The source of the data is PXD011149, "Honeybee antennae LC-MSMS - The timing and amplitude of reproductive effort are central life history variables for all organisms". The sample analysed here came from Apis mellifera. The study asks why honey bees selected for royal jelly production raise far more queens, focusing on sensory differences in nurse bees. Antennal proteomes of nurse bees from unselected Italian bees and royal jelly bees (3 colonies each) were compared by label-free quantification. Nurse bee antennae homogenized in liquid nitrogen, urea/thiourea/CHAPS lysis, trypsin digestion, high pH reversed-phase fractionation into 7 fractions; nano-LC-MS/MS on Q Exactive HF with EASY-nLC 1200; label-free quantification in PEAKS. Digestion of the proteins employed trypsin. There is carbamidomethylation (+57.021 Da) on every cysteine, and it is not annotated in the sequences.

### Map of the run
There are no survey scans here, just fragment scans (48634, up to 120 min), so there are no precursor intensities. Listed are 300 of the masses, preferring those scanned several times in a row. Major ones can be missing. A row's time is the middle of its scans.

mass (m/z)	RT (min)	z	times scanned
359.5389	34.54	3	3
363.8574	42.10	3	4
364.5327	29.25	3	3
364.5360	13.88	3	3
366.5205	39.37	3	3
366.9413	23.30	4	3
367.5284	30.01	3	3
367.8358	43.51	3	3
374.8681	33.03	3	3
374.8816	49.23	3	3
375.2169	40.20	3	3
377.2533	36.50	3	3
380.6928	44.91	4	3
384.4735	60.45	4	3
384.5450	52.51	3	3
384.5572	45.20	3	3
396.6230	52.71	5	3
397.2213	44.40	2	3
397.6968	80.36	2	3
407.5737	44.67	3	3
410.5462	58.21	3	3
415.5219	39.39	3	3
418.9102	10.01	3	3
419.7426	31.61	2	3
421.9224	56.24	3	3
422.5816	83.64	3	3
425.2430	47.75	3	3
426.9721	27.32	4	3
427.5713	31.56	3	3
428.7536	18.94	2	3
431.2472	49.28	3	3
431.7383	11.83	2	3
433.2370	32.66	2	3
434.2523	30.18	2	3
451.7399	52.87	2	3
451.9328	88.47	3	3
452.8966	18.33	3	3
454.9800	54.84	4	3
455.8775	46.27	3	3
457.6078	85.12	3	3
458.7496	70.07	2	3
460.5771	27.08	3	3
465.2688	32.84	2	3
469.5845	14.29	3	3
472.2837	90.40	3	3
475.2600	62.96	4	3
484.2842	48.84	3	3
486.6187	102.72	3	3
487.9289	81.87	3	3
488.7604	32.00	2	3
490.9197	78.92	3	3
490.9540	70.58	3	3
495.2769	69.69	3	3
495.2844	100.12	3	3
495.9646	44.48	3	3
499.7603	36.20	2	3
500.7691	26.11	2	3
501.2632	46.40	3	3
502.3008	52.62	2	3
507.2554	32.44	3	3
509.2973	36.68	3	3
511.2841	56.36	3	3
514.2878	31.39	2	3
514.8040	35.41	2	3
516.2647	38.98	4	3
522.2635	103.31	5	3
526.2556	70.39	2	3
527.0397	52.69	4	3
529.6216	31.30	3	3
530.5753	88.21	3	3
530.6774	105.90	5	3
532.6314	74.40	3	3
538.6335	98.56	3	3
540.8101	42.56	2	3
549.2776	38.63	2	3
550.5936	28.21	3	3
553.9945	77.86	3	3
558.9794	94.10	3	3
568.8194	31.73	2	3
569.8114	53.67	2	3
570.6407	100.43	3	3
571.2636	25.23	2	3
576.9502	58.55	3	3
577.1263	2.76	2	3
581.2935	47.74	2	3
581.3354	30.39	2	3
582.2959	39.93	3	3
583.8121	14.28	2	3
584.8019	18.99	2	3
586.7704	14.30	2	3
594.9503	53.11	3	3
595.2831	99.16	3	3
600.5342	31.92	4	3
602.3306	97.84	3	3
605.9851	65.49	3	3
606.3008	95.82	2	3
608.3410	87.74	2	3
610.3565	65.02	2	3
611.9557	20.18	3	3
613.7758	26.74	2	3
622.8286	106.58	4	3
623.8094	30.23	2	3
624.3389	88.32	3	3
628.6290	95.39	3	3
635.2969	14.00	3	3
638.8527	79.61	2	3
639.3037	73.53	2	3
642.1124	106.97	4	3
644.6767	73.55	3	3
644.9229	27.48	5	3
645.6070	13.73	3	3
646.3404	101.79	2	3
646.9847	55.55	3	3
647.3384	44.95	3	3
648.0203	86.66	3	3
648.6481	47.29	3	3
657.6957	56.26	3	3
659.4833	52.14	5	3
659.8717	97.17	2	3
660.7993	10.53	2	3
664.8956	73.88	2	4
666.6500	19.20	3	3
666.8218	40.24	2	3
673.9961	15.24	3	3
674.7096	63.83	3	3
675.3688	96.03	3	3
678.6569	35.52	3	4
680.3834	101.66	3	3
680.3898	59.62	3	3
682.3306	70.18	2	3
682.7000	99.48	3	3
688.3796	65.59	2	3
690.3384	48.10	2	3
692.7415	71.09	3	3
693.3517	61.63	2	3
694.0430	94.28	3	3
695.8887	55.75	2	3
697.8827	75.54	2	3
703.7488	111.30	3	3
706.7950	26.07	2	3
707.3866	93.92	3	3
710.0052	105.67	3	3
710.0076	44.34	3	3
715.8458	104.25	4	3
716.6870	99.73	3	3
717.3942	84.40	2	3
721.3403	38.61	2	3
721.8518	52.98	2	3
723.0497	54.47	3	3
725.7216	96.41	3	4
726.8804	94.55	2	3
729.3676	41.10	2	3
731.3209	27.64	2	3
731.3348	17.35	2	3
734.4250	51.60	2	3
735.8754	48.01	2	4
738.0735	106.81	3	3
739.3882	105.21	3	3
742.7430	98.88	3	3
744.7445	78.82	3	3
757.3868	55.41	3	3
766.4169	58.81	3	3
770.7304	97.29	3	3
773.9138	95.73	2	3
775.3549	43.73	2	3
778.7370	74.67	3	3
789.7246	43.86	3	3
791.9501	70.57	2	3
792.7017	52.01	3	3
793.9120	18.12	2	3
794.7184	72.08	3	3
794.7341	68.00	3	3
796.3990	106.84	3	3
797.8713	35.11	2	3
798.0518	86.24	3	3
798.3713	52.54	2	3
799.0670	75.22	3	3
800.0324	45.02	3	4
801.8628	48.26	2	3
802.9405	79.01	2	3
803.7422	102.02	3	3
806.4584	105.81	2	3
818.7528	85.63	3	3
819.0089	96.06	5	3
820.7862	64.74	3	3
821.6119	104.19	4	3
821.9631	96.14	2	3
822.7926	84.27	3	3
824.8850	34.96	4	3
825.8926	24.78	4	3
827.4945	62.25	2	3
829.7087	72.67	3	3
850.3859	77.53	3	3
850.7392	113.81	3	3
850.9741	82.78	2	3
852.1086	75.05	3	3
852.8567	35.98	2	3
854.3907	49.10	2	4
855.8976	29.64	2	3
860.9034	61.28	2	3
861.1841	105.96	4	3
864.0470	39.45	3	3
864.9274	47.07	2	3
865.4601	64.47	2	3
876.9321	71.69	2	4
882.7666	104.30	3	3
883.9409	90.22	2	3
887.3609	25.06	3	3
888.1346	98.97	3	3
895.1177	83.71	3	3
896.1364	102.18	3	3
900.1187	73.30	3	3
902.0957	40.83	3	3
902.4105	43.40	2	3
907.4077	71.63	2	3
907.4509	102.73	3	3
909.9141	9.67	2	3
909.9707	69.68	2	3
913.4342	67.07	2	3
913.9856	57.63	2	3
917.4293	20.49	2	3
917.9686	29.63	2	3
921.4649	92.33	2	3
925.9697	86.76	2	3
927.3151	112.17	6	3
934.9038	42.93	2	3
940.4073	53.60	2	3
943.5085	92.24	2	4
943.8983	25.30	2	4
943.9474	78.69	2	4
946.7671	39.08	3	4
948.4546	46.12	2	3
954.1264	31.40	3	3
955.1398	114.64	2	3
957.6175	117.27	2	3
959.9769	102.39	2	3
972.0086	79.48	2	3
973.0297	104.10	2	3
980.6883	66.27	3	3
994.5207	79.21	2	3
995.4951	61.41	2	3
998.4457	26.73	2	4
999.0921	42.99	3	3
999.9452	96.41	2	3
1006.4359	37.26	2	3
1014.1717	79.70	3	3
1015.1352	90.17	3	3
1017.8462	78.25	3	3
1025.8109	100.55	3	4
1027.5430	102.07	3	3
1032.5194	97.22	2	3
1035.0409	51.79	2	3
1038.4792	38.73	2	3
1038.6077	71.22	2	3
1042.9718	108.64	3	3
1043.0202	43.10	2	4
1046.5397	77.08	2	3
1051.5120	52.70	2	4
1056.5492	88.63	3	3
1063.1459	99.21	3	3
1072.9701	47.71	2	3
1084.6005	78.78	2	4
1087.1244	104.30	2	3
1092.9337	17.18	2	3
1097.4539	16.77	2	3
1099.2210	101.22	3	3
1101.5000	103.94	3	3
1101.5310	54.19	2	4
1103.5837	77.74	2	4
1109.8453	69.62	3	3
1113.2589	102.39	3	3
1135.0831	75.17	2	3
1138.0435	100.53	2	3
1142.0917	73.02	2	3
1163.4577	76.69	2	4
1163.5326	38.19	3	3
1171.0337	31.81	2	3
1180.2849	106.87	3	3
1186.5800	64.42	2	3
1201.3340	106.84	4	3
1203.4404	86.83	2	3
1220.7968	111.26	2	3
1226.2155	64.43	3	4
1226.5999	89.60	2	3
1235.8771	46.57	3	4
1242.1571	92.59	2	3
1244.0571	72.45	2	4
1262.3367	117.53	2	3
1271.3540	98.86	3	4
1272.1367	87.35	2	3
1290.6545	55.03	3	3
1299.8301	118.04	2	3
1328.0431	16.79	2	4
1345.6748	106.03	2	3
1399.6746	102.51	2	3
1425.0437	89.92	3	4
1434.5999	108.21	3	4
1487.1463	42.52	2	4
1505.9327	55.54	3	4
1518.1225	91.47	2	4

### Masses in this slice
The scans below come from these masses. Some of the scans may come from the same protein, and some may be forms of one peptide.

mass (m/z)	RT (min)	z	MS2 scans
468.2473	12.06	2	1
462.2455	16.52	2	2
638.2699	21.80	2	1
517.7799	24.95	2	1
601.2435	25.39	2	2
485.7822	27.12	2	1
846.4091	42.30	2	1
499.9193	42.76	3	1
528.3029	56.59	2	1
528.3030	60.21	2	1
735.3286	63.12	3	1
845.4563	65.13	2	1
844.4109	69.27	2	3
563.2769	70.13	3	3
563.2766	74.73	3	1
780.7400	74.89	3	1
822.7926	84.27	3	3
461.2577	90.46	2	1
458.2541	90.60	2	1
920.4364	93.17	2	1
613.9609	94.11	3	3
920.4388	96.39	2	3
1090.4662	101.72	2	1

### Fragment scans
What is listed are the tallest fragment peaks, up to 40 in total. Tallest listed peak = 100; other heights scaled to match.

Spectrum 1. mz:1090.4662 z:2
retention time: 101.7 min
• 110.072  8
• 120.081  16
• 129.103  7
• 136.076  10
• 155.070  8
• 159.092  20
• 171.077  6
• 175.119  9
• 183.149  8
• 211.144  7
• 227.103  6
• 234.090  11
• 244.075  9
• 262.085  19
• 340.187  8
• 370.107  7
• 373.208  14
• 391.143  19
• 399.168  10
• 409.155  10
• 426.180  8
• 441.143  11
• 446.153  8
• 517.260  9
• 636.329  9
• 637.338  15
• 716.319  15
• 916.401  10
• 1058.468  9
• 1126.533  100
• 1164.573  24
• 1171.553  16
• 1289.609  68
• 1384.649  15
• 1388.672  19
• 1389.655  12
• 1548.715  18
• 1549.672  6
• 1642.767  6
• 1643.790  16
Plausible peptides:
* SDQDWCVYPLAEYFACR | 99%
Source protein: Uncharacterized protein LOC410041 isoform X1 (LOC410041, A0A7M7MKV1)
Labelled peaks:
1126.53	y9
1289.61	y10
159.09	imm(W)
1388.67	y11
1548.72	y12
120.08	imm(F)
716.32	y5
136.08	imm(Y)
916.40	y7
175.12	y1
446.15	b4
183.15	int. PL-28
211.14	int. PL

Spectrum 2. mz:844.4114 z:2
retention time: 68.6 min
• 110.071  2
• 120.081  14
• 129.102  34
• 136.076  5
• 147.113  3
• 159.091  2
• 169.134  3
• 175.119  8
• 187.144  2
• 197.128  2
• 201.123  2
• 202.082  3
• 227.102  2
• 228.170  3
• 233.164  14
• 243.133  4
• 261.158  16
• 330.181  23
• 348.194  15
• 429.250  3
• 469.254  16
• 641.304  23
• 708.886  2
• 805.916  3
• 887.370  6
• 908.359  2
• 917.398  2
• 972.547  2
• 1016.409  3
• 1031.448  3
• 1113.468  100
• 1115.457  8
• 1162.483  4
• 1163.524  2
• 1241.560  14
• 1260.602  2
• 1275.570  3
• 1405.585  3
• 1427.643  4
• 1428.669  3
Plausible peptides:
* FLSVKPEMDGDFFR | 99%
Source protein: Circadian clock-controlled protein (LOC409602, A0A7M7R6C9)
Labelled peaks:
1113.47	y9
330.18	b3-18
641.30	y5
469.25	y3
261.16	b2
348.19	b3
120.08	imm(F)
1241.56	y10
233.16	a2
175.12	y1
887.37	y7
1427.64	y12
1016.41	y8
429.25	b4-18
228.17	int. VK
227.10	int. PE
201.12	int. LS

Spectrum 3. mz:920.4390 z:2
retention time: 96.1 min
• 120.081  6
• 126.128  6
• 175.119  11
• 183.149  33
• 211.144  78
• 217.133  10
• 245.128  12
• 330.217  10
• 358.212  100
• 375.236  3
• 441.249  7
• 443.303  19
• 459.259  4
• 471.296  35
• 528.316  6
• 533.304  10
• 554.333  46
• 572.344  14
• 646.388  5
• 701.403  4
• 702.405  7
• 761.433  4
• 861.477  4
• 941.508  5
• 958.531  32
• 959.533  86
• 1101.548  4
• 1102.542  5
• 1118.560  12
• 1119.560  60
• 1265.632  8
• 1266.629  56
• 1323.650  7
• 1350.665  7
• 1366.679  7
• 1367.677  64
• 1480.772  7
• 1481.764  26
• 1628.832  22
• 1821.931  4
Plausible peptides:
* VWFSDLFNGNEELNR | 60%
* SGTMGHFPHEGRGSLNR | 10%
Different peptides fit this precursor.
Source protein: Circadian clock-controlled protein (LOC409602, A0A7M7R6C9), if the peptide is right
Labelled peaks (best match):
175.12	y1
120.08	imm(F)

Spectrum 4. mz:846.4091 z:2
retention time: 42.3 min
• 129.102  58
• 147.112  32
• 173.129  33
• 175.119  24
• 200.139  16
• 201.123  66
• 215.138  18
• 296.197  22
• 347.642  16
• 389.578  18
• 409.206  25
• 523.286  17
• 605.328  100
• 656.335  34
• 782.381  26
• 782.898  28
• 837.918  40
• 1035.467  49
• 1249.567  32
Plausible peptides:
* VTIEDVNDNSPVFDK | 90%
Source protein: DE-cadherin isoform X1 (LOC410585, A0A7M7LRC9)
Labelled peaks:
605.33	y5
201.12	b2
129.10	y1-18
1035.47	y9
173.13	a2
147.11	y1
1249.57	y11
409.21	y3
296.20	b3-18
215.14	int. TI

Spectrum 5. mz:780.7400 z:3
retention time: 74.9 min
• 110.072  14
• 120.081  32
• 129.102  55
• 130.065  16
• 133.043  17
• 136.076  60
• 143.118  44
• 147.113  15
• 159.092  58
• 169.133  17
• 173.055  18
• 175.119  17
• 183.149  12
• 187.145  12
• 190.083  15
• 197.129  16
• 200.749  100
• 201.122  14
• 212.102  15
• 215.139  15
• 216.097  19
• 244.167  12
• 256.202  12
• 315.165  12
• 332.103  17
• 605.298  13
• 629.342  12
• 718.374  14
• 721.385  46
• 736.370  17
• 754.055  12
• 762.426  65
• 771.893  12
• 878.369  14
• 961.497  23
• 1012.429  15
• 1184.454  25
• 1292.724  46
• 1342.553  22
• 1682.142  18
Plausible peptides: none found

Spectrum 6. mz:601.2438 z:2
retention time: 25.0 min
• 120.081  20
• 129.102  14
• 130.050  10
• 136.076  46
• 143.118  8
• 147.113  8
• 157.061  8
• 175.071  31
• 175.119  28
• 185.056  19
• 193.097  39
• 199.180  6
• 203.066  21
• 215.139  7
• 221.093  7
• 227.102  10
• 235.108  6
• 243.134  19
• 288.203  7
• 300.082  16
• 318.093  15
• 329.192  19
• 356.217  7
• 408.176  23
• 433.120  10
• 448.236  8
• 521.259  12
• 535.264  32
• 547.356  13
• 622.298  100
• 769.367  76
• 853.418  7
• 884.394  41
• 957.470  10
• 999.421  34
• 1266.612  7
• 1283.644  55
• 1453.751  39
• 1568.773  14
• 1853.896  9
Plausible peptides:
* DSDDFSSCLR | 99%
Source protein: Circadian clock-controlled protein (LOC409602, A0A7M7R6C9)
Labelled peaks:
622.30	y5
769.37	y6
884.39	y7
999.42	y8
535.26	y4
175.07	a2
175.12	y1
203.07	b2
120.08	imm(F)
185.06	b2-18
300.08	b3-18
318.09	b3
433.12	b4
448.24	y3
288.20	y2
235.11	int. FS

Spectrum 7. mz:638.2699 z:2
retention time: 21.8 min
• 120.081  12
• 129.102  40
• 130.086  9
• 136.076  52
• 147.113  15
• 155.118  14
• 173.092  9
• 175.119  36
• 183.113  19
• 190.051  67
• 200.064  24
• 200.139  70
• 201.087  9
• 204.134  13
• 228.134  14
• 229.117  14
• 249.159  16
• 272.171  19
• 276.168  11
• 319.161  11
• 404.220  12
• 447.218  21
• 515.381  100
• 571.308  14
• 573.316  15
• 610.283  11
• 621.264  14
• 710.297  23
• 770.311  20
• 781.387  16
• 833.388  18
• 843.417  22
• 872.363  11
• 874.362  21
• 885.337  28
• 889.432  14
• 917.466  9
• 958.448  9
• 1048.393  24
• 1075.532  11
Plausible peptides:
* NLYDCYGADGK | 99%
Source protein: Ubiquitin-like protein ATG12 (LOC113219359, A0A7M7SS63)
Labelled peaks:
200.14	a2
136.08	imm(Y)
129.10	y1-18
885.34	y8
1048.39	y9
447.22	y5
770.31	y7
147.11	y1
228.13	b2
204.13	y2
319.16	y3
610.28	y6
130.09	y1-17

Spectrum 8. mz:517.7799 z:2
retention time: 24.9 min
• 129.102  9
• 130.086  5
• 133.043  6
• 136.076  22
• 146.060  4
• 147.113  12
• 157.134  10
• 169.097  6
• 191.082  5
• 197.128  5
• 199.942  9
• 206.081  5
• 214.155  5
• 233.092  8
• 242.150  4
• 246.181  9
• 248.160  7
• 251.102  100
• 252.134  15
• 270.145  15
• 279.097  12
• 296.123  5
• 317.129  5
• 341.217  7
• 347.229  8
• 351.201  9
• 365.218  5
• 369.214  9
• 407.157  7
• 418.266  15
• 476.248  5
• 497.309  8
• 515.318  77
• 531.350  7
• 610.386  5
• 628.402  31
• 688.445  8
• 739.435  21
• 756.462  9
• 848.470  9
Plausible peptides:
* DYQLPATVK | 99%
Source protein: Circadian clock-controlled protein (LOC409602, A0A7M7R6C9)
Labelled peaks:
251.10	a2
515.32	y5
628.40	y6
136.08	imm(Y)
739.44	y7-17
270.15	int. PAT
418.27	y4
252.13	int. PAT-18
279.10	b2
147.11	y1
129.10	y1-18
369.21	int. PATV
756.46	y7
246.18	y2
497.31	y5-18
347.23	y3
407.16	b3
169.10	int. PA
130.09	y1-17
214.16	int. QL-28
610.39	y6-18
242.15	int. QL

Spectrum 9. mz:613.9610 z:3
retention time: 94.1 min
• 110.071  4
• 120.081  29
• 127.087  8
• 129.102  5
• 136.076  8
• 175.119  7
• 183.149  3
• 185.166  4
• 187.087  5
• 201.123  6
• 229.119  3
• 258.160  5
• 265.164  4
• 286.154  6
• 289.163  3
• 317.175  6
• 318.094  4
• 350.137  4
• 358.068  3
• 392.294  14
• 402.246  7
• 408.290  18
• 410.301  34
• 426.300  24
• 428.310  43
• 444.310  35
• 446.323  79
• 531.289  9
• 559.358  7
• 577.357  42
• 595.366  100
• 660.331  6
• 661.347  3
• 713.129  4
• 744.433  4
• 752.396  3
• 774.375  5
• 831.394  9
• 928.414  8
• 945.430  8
Plausible peptides:
* VWFSDLFNGNEELNR | 99%
Source protein: Circadian clock-controlled protein (LOC409602, A0A7M7R6C9)
Labelled peaks:
120.08	imm(F)
831.39	y7
531.29	y4
945.43	y8
928.41	y8-17
402.25	y3
175.12	y1
286.15	b2
660.33	y5
774.38	y6
258.16	a2
289.16	y2

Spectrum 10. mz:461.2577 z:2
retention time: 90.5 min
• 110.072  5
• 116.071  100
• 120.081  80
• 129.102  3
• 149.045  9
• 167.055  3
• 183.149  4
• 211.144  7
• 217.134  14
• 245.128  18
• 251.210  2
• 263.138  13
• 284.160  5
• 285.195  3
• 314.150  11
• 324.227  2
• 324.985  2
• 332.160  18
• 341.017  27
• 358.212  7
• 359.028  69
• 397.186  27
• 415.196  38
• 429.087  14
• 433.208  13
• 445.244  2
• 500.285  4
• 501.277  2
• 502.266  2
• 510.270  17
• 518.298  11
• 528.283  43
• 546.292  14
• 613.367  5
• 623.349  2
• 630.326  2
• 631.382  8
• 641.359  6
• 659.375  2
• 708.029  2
Plausible peptides:
* IPFSTIFP | 99%
Source protein: Circadian clock-controlled protein (LOC409602, A0A7M7R6C9)
Labelled peaks:
116.07	y1
120.08	imm(F)
528.28	b5-18
332.16	int. PFS
245.13	y2-18
546.29	b5
263.14	y2
433.21	int. PFST
518.30	a5
314.15	int. PFS-18
631.38	a6
211.14	b2
358.21	b3
641.36	b6-18
183.15	a2
445.24	b4
659.38	b6

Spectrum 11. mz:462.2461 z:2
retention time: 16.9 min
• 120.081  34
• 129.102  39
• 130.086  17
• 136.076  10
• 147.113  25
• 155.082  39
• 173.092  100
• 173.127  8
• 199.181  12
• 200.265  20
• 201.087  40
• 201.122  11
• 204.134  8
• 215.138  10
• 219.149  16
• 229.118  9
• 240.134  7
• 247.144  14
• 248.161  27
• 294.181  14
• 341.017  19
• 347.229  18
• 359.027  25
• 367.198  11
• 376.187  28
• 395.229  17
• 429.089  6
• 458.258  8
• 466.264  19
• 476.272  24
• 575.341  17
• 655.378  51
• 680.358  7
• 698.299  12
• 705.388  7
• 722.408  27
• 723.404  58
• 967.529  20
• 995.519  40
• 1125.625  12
Plausible peptides:
* AEGSLATFK | 99%
Source protein: Circadian clock-controlled protein (LOC409602, A0A7M7R6C9)
Labelled peaks:
173.09	a2
723.40	y7
201.09	b2
129.10	y1-18
120.08	imm(F)
147.11	y1
466.26	y4
395.23	y3
130.09	y1-17
294.18	y2
705.39	y7-18

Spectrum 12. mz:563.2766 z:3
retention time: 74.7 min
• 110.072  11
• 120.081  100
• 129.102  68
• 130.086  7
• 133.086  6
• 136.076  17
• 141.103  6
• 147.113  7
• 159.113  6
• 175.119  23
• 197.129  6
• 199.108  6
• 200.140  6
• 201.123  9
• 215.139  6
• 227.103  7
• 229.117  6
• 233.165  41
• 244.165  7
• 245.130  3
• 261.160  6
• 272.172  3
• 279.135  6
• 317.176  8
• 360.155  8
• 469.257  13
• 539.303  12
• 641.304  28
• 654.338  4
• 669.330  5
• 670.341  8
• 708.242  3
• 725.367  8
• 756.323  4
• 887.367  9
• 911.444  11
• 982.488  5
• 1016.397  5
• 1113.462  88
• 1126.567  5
The same neutral mass as scan 2, in a different charge state, but 6 min later. Shared peaks include that scan's b2, y1, y3, y5, y7, y8 and y9.
Plausible peptides:
* FLSVKPEMDGDFFR | 99%
Source protein: Circadian clock-controlled protein (LOC409602, A0A7M7R6C9)
Labelled peaks:
120.08	imm(F)
1113.46	y9
233.17	a2
641.30	y5
175.12	y1
469.26	y3
887.37	y7
201.12	int. LS
227.10	int. PE
199.11	int. PE-28
261.16	b2
1016.40	y8
756.32	y6

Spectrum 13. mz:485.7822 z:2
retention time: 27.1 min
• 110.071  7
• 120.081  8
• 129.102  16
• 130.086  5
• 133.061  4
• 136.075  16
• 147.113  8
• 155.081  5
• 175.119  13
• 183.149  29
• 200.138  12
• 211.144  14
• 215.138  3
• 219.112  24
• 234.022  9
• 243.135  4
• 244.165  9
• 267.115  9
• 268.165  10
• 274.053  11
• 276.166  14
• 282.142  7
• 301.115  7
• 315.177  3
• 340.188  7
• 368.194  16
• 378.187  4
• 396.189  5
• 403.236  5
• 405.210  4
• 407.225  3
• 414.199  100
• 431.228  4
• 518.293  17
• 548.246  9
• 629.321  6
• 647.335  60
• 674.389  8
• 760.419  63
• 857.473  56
Plausible peptides:
* IPLELETR | 99%
Source protein: Uncharacterized protein LOC410041 isoform X1 (LOC410041, A0A7M7MKV1)
Labelled peaks:
760.42	y6
647.34	y5
857.47	y7
183.15	a2
518.29	y4
276.17	y2
211.14	b2
175.12	y1
340.19	int. PLE
629.32	y5-18
405.21	y3
243.14	int. LE
215.14	int. LE-28

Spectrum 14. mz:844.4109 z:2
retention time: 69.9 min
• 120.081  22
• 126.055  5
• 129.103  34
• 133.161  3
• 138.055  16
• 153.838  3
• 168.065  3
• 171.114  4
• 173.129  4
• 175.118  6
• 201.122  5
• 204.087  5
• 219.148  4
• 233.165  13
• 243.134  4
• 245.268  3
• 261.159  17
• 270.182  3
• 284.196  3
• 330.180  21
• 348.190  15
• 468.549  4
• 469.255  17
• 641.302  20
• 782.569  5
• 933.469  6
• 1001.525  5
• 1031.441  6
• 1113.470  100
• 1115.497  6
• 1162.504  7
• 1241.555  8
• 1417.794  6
Same neutral mass as scan 12, in a different charge state, but 5 min earlier. The peaks in common include that scan's b2, y1, y3, y5 and y9.
Plausible peptides:
* FLSVKPEMDGDFFR | 99%
Source protein: Circadian clock-controlled protein (LOC409602, A0A7M7R6C9)
Labelled peaks:
1113.47	y9
120.08	imm(F)
330.18	b3-18
641.30	y5
261.16	b2
469.26	y3
348.19	b3
233.17	a2
1241.56	y10
175.12	y1
201.12	int. LS
173.13	int. LS-28

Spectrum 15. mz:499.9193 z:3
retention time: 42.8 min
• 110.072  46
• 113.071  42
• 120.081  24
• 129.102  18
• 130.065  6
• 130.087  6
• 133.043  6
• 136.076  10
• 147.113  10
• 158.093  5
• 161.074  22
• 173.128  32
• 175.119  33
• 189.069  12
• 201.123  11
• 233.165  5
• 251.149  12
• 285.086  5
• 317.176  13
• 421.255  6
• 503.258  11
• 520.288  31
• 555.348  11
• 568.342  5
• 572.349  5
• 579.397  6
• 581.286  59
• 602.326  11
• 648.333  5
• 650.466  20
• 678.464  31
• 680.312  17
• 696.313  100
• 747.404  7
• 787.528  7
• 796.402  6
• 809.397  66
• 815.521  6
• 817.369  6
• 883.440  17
Plausible peptides:
* TVWDISGHVVNDR | 99%
Source protein: Circadian clock-controlled protein (LOC409602, A0A7M7R6C9)
Labelled peaks:
110.07	imm(H)
175.12	y1
173.13	a2
883.44	y8
503.26	y4
602.33	y5
201.12	b2
796.40	y7
158.09	y1-17

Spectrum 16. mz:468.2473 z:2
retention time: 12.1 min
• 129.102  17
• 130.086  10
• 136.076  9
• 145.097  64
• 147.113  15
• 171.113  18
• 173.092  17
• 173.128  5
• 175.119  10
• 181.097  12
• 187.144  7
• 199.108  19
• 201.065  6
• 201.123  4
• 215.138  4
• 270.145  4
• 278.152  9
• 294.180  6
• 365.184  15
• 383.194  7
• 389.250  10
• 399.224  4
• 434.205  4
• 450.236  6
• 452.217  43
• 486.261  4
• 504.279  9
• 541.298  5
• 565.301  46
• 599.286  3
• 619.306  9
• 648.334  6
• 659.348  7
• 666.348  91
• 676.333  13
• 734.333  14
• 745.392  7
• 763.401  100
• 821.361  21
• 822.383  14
Plausible peptides:
* TAPTISSMK | 99%
Source protein: Circadian clock-controlled protein (LOC409602, A0A7M7R6C9)
Labelled peaks:
763.40	y7
666.35	y6
145.10	a2
565.30	y5
452.22	y4
199.11	int. PT
171.11	int. PT-28
173.09	b2
129.10	y1-18
365.18	y3
147.11	y1
181.10	int. PT-18
130.09	y1-17
278.15	y2
187.14	int. TI-28
745.39	y7-18
648.33	y6-18
173.13	int. IS-28
399.22	int. PTIS
215.14	int. TI
270.15	b3
201.12	int. IS
434.21	y4-18

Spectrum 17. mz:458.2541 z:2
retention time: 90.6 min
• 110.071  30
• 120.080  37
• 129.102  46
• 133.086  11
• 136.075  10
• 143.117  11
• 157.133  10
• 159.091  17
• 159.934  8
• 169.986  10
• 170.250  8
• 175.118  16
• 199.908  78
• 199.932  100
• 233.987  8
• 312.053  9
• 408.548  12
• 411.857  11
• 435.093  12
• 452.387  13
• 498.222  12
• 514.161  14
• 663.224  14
Plausible peptides: no confident match

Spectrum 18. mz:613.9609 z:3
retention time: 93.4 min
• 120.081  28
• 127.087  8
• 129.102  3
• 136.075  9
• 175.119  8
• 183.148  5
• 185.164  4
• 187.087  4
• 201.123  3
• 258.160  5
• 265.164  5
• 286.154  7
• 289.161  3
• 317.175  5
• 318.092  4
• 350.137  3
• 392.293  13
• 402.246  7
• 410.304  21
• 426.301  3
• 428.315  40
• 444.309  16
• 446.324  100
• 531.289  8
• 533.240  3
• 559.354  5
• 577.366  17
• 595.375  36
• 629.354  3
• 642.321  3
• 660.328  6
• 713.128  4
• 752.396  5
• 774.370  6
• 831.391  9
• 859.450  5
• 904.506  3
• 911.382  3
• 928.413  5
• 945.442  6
The same precursor as scan 9. The peaks in common include scan 9's y1, y2, y3, y4, y5, y6, y7 and y8.
Plausible peptides:
* VWFSDLFNGNEELNR | 99%
Source protein: Circadian clock-controlled protein (LOC409602, A0A7M7R6C9)
Labelled peaks:
120.08	imm(F)
831.39	y7
531.29	y4
175.12	y1
402.25	y3
286.15	b2
945.44	y8
774.37	y6
660.33	y5
258.16	a2
928.41	y8-17
289.16	y2
642.32	y5-18
350.14	int. FSD

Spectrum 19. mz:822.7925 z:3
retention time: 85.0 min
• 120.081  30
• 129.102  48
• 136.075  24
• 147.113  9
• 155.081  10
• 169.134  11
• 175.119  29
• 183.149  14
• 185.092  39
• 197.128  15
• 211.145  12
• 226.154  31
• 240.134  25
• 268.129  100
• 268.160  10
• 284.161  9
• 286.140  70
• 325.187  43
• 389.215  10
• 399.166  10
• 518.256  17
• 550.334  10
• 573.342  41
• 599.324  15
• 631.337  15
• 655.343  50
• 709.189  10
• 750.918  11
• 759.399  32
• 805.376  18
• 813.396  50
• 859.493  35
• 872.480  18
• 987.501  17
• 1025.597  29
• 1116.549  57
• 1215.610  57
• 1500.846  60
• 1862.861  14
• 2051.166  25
Plausible peptides:
* [+42.0106]-AATMPINPKPFLNGLTGKPVMVK | 90%
Source protein: Sm protein F (725880, A0A7M7LN27)
Labelled peaks:
268.13	b3-18
286.14	b3
129.10	y1-18
325.19	int. PIN
573.34	y5
185.09	b2
120.08	imm(F)
1025.60	y19^2
550.33	int. PINPK
399.17	b4-18
147.11	y1
Looks chimeric with: LSTEVEDLQIEVDR, 2+, precursor 823.42. Ions: y1 175.12, y3 389.22, y4 518.26, y5 631.34, y6 759.40, y7 872.48, y9 1116.55

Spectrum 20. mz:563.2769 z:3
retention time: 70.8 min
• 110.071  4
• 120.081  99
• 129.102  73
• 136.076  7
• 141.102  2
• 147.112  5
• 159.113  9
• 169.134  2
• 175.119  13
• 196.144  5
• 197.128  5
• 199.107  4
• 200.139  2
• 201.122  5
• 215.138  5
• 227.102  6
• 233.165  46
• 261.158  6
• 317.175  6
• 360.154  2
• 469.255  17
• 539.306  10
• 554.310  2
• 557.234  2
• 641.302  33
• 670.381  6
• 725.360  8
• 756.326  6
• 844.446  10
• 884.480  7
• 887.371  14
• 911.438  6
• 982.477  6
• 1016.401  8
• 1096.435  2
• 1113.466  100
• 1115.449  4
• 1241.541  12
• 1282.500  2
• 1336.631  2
The same neutral mass as scan 2, in a different charge state, but 2 min later. The peaks in common include that scan's b2, y1, y3, y5, y7, y8, y9 and y10.
Plausible peptides:
* FLSVKPEMDGDFFR | 99%
Source protein: Circadian clock-controlled protein (LOC409602, A0A7M7R6C9)
Labelled peaks:
1113.47	y9
120.08	imm(F)
233.17	a2
641.30	y5
469.26	y3
887.37	y7
175.12	y1
1241.54	y10
1016.40	y8
756.33	y6
227.10	int. PE
261.16	b2
201.12	int. LS
199.11	int. PE-28
1096.44	y9-17
557.23	y9^2

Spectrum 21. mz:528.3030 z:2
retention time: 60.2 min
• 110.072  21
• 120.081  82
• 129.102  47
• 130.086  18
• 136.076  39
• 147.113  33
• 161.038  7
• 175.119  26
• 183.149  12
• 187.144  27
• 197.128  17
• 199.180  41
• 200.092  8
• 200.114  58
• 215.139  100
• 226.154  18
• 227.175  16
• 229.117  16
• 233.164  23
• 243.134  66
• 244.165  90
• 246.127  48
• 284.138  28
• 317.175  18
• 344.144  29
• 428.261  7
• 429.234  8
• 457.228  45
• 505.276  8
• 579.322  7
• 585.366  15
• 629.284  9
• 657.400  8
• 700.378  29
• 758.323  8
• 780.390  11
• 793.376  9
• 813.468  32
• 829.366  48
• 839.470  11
Plausible peptides:
* LEIDVEIPK | 99%
Source protein: Circadian clock-controlled protein (LOC409602, A0A7M7R6C9)
Labelled peaks:
215.14	a2
244.17	y2
243.13	b2
129.10	y1-18
457.23	int. EIDV
147.11	y1
813.47	y7
344.14	int. DVE
700.38	y6
130.09	y1-17
226.15	y2-18
585.37	y5

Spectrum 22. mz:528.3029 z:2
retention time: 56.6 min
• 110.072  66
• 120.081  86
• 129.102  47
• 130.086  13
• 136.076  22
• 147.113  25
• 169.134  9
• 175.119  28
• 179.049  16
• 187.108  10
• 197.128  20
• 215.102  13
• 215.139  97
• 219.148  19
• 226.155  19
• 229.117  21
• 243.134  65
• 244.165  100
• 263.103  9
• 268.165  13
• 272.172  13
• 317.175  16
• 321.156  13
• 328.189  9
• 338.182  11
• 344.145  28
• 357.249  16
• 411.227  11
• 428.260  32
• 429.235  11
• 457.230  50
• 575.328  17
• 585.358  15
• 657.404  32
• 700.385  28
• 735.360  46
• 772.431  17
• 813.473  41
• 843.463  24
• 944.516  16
Same precursor as scan 21, but 4 min earlier. Recurring here: scan 21's b2, y1, y2, y5, y6 and y7.
Plausible peptides:
* LEIDVEIPK | 99%
Source protein: Circadian clock-controlled protein (LOC409602, A0A7M7R6C9)
Labelled peaks:
244.17	y2
215.14	a2
243.13	b2
457.23	int. EIDV
129.10	y1-18
813.47	y7
700.39	y6
344.15	int. DVE
147.11	y1
226.16	y2-18
357.25	y3
585.36	y5
130.09	y1-17
328.19	int. IDV

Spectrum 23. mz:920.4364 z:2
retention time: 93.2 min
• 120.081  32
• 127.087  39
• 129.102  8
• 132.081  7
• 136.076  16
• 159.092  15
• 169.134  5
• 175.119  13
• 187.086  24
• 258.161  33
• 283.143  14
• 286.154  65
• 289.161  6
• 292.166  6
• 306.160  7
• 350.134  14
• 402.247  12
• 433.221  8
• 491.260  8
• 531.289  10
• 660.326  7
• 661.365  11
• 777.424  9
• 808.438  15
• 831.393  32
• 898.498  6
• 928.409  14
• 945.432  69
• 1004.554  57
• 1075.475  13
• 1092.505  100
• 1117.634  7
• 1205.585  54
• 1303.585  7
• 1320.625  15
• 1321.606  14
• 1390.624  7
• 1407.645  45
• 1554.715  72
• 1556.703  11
Same neutral mass as scan 18, in a different charge state and at about the same time. Recurring here: that scan's b2, y1, y2, y3, y4, y5, y7 and y8.
Plausible peptides:
* VWFSDLFNGNEELNR | 99%
Source protein: Circadian clock-controlled protein (LOC409602, A0A7M7R6C9)
Labelled peaks:
1092.51	y9
1554.72	y13
945.43	y8
286.15	b2
1205.59	y10
1407.65	y12
258.16	a2
831.39	y7
120.08	imm(F)
159.09	imm(W)
1320.63	y11
350.13	int. FSD
928.41	y8-17
175.12	y1
1075.48	y9-17
402.25	y3
531.29	y4
433.22	b3
660.33	y5
1390.62	y12-17
1303.59	y11-17
289.16	y2

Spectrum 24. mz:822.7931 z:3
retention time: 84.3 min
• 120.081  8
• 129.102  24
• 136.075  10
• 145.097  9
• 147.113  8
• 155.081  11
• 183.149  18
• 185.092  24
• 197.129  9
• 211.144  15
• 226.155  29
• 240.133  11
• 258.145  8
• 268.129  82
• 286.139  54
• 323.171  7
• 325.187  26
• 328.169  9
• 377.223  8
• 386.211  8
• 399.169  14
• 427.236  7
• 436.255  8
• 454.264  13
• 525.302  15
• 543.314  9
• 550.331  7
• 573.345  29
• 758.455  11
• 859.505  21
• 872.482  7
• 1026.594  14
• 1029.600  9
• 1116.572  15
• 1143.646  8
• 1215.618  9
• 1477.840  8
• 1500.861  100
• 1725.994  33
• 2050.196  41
Same precursor as scan 19. The peaks in common include scan 19's b2, b3, y1 and y5.
Plausible peptides:
* [+42.0106]-AATMPINPKPFLNGLTGKPVMVK | 99%
Source protein: Sm protein F (725880, A0A7M7LN27)
Labelled peaks:
1500.86	y14
268.13	b3-18
286.14	b3
2050.20	y19
1725.99	y16
226.16	int. PK
573.35	y5
325.19	int. PIN
129.10	y1-18
185.09	b2
859.51	y8
183.15	int. PI-28
211.14	int. PI
399.17	b4-18
758.46	y7
1029.60	y10
197.13	int. PV
328.17	int. PVM
147.11	y1
258.15	a3
120.08	imm(F)
1143.65	y11
377.22	y3
427.24	int. PVMV
550.33	int. PINPK

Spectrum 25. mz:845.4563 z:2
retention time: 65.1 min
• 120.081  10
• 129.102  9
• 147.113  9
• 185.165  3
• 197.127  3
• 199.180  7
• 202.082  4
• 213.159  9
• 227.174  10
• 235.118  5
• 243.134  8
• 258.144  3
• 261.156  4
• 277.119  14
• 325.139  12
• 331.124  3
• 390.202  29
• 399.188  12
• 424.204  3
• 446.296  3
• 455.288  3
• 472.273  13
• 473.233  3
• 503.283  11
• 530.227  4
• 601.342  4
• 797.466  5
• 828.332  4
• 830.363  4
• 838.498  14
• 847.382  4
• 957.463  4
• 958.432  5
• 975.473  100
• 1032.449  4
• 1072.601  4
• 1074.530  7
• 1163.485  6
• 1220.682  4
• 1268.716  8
Plausible peptides:
* LLFELVPGTTEQTNK | 90%
Source protein: DE-cadherin isoform X1 (LOC410585, A0A7M7LRC9)
Labelled peaks:
975.47	y9
390.20	int. LFE
277.12	int. FE
503.28	b4
120.08	imm(F)
227.17	b2
213.16	int. LV
147.11	y1
129.10	y1-18
243.13	int. EL
199.18	a2
1074.53	y10
958.43	y9-17
957.46	y9-18
261.16	y2
473.23	y4-17
197.13	int. VP
185.17	int. LV-28

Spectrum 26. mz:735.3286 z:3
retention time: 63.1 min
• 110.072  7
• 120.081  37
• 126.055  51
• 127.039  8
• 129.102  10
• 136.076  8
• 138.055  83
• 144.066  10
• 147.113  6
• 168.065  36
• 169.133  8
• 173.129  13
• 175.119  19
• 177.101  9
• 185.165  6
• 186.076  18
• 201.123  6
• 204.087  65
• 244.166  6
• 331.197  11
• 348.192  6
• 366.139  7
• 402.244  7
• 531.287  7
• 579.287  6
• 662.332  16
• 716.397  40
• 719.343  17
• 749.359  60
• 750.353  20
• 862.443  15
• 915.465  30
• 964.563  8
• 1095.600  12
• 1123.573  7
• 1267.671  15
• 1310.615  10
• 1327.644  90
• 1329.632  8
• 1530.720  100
Plausible peptides:
* GFFNISMENIR with an N-glycan of about 876 Da, composition not settled | 90%
Source protein: Circadian clock-controlled protein (LOC409602, A0A7M7R6C9)
Labelled peaks:
1530.72	Y1
1327.64	Y0
138.06	oxonium HexNAc fragment
204.09	oxonium HexNAc
749.36	y6
120.08	imm(F)
168.07	oxonium HexNAc-2H2O
175.12	y1
186.08	oxonium HexNAc-H2O
662.33	y5
862.44	y7
173.13	int. IS-28
144.07	oxonium HexNAc fragment
177.10	a2
531.29	y4
366.14	oxonium HexHexNAc
402.24	y3
201.12	int. IS
579.29	b5

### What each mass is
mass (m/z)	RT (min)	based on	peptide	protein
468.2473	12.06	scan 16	TAPTISSMK	Circadian clock-controlled protein (A0A7M7R6C9)
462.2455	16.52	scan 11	AEGSLATFK	Circadian clock-controlled protein (A0A7M7R6C9)
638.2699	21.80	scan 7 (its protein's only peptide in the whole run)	NLYDCYGADGK	Ubiquitin-like protein ATG12 (A0A7M7SS63) (rests on one peptide)
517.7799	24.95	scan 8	DYQLPATVK	Circadian clock-controlled protein (A0A7M7R6C9)
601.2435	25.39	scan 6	DSDDFSSCLR	Circadian clock-controlled protein (A0A7M7R6C9)
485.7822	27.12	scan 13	IPLELETR	Uncharacterized protein LOC410041 isoform X1 (A0A7M7MKV1)
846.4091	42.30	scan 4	VTIEDVNDNSPVFDK	DE-cadherin isoform X1 (A0A7M7LRC9)
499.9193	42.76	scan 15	TVWDISGHVVNDR	Circadian clock-controlled protein (A0A7M7R6C9)
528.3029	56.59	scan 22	LEIDVEIPK	Circadian clock-controlled protein (A0A7M7R6C9)
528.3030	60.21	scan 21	LEIDVEIPK	Circadian clock-controlled protein (A0A7M7R6C9)
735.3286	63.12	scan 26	GFFNISMENIR, glycosylated (about 876 Da of glycan, composition uncertain)	Circadian clock-controlled protein (A0A7M7R6C9)
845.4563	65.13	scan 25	LLFELVPGTTEQTNK	DE-cadherin isoform X1 (A0A7M7LRC9)
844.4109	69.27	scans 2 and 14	FLSVKPEMDGDFFR	Circadian clock-controlled protein (A0A7M7R6C9)
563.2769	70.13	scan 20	FLSVKPEMDGDFFR	Circadian clock-controlled protein (A0A7M7R6C9)
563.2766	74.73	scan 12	FLSVKPEMDGDFFR	Circadian clock-controlled protein (A0A7M7R6C9)
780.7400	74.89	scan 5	no label	-
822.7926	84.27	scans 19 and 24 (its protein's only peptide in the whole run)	[+42.0106]-AATMPINPKPFLNGLTGKPVMVK	Sm protein F (A0A7M7LN27) (rests on one peptide)
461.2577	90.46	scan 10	IPFSTIFP	Circadian clock-controlled protein (A0A7M7R6C9)
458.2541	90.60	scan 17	no label	-
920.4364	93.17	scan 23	VWFSDLFNGNEELNR	Circadian clock-controlled protein (A0A7M7R6C9)
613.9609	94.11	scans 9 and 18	VWFSDLFNGNEELNR	Circadian clock-controlled protein (A0A7M7R6C9)
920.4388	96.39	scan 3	VWFSDLFNGNEELNR (uncertain)	Circadian clock-controlled protein (A0A7M7R6C9), if the peptide is right
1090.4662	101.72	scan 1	SDQDWCVYPLAEYFACR	Uncharacterized protein LOC410041 isoform X1 (A0A7M7MKV1)

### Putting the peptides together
- Scans 1 and 13: 2 peptides of Uncharacterized protein LOC410041 isoform X1 (LOC410041, A0A7M7MKV1). These scans cover residues 283-307 of its 710 residues.
- Scans 2, 6, 8, 9, 10, 11, 12, 14, 15, 16, 18, 20, 21, 22, 23 and 26: 10 peptides of Circadian clock-controlled protein (LOC409602, A0A7M7R6C9). These scans cover residues 20-28, 33-42, 100-122, 131-139, 144-167, 175-198 and 238-245 of its 245 residues. Scan 3 may belong here too.
- Scans 4 and 25: 2 peptides of DE-cadherin isoform X1 (LOC410585, A0A7M7LRC9). These scans cover residues 168-182 and 329-343 of its 1499 residues.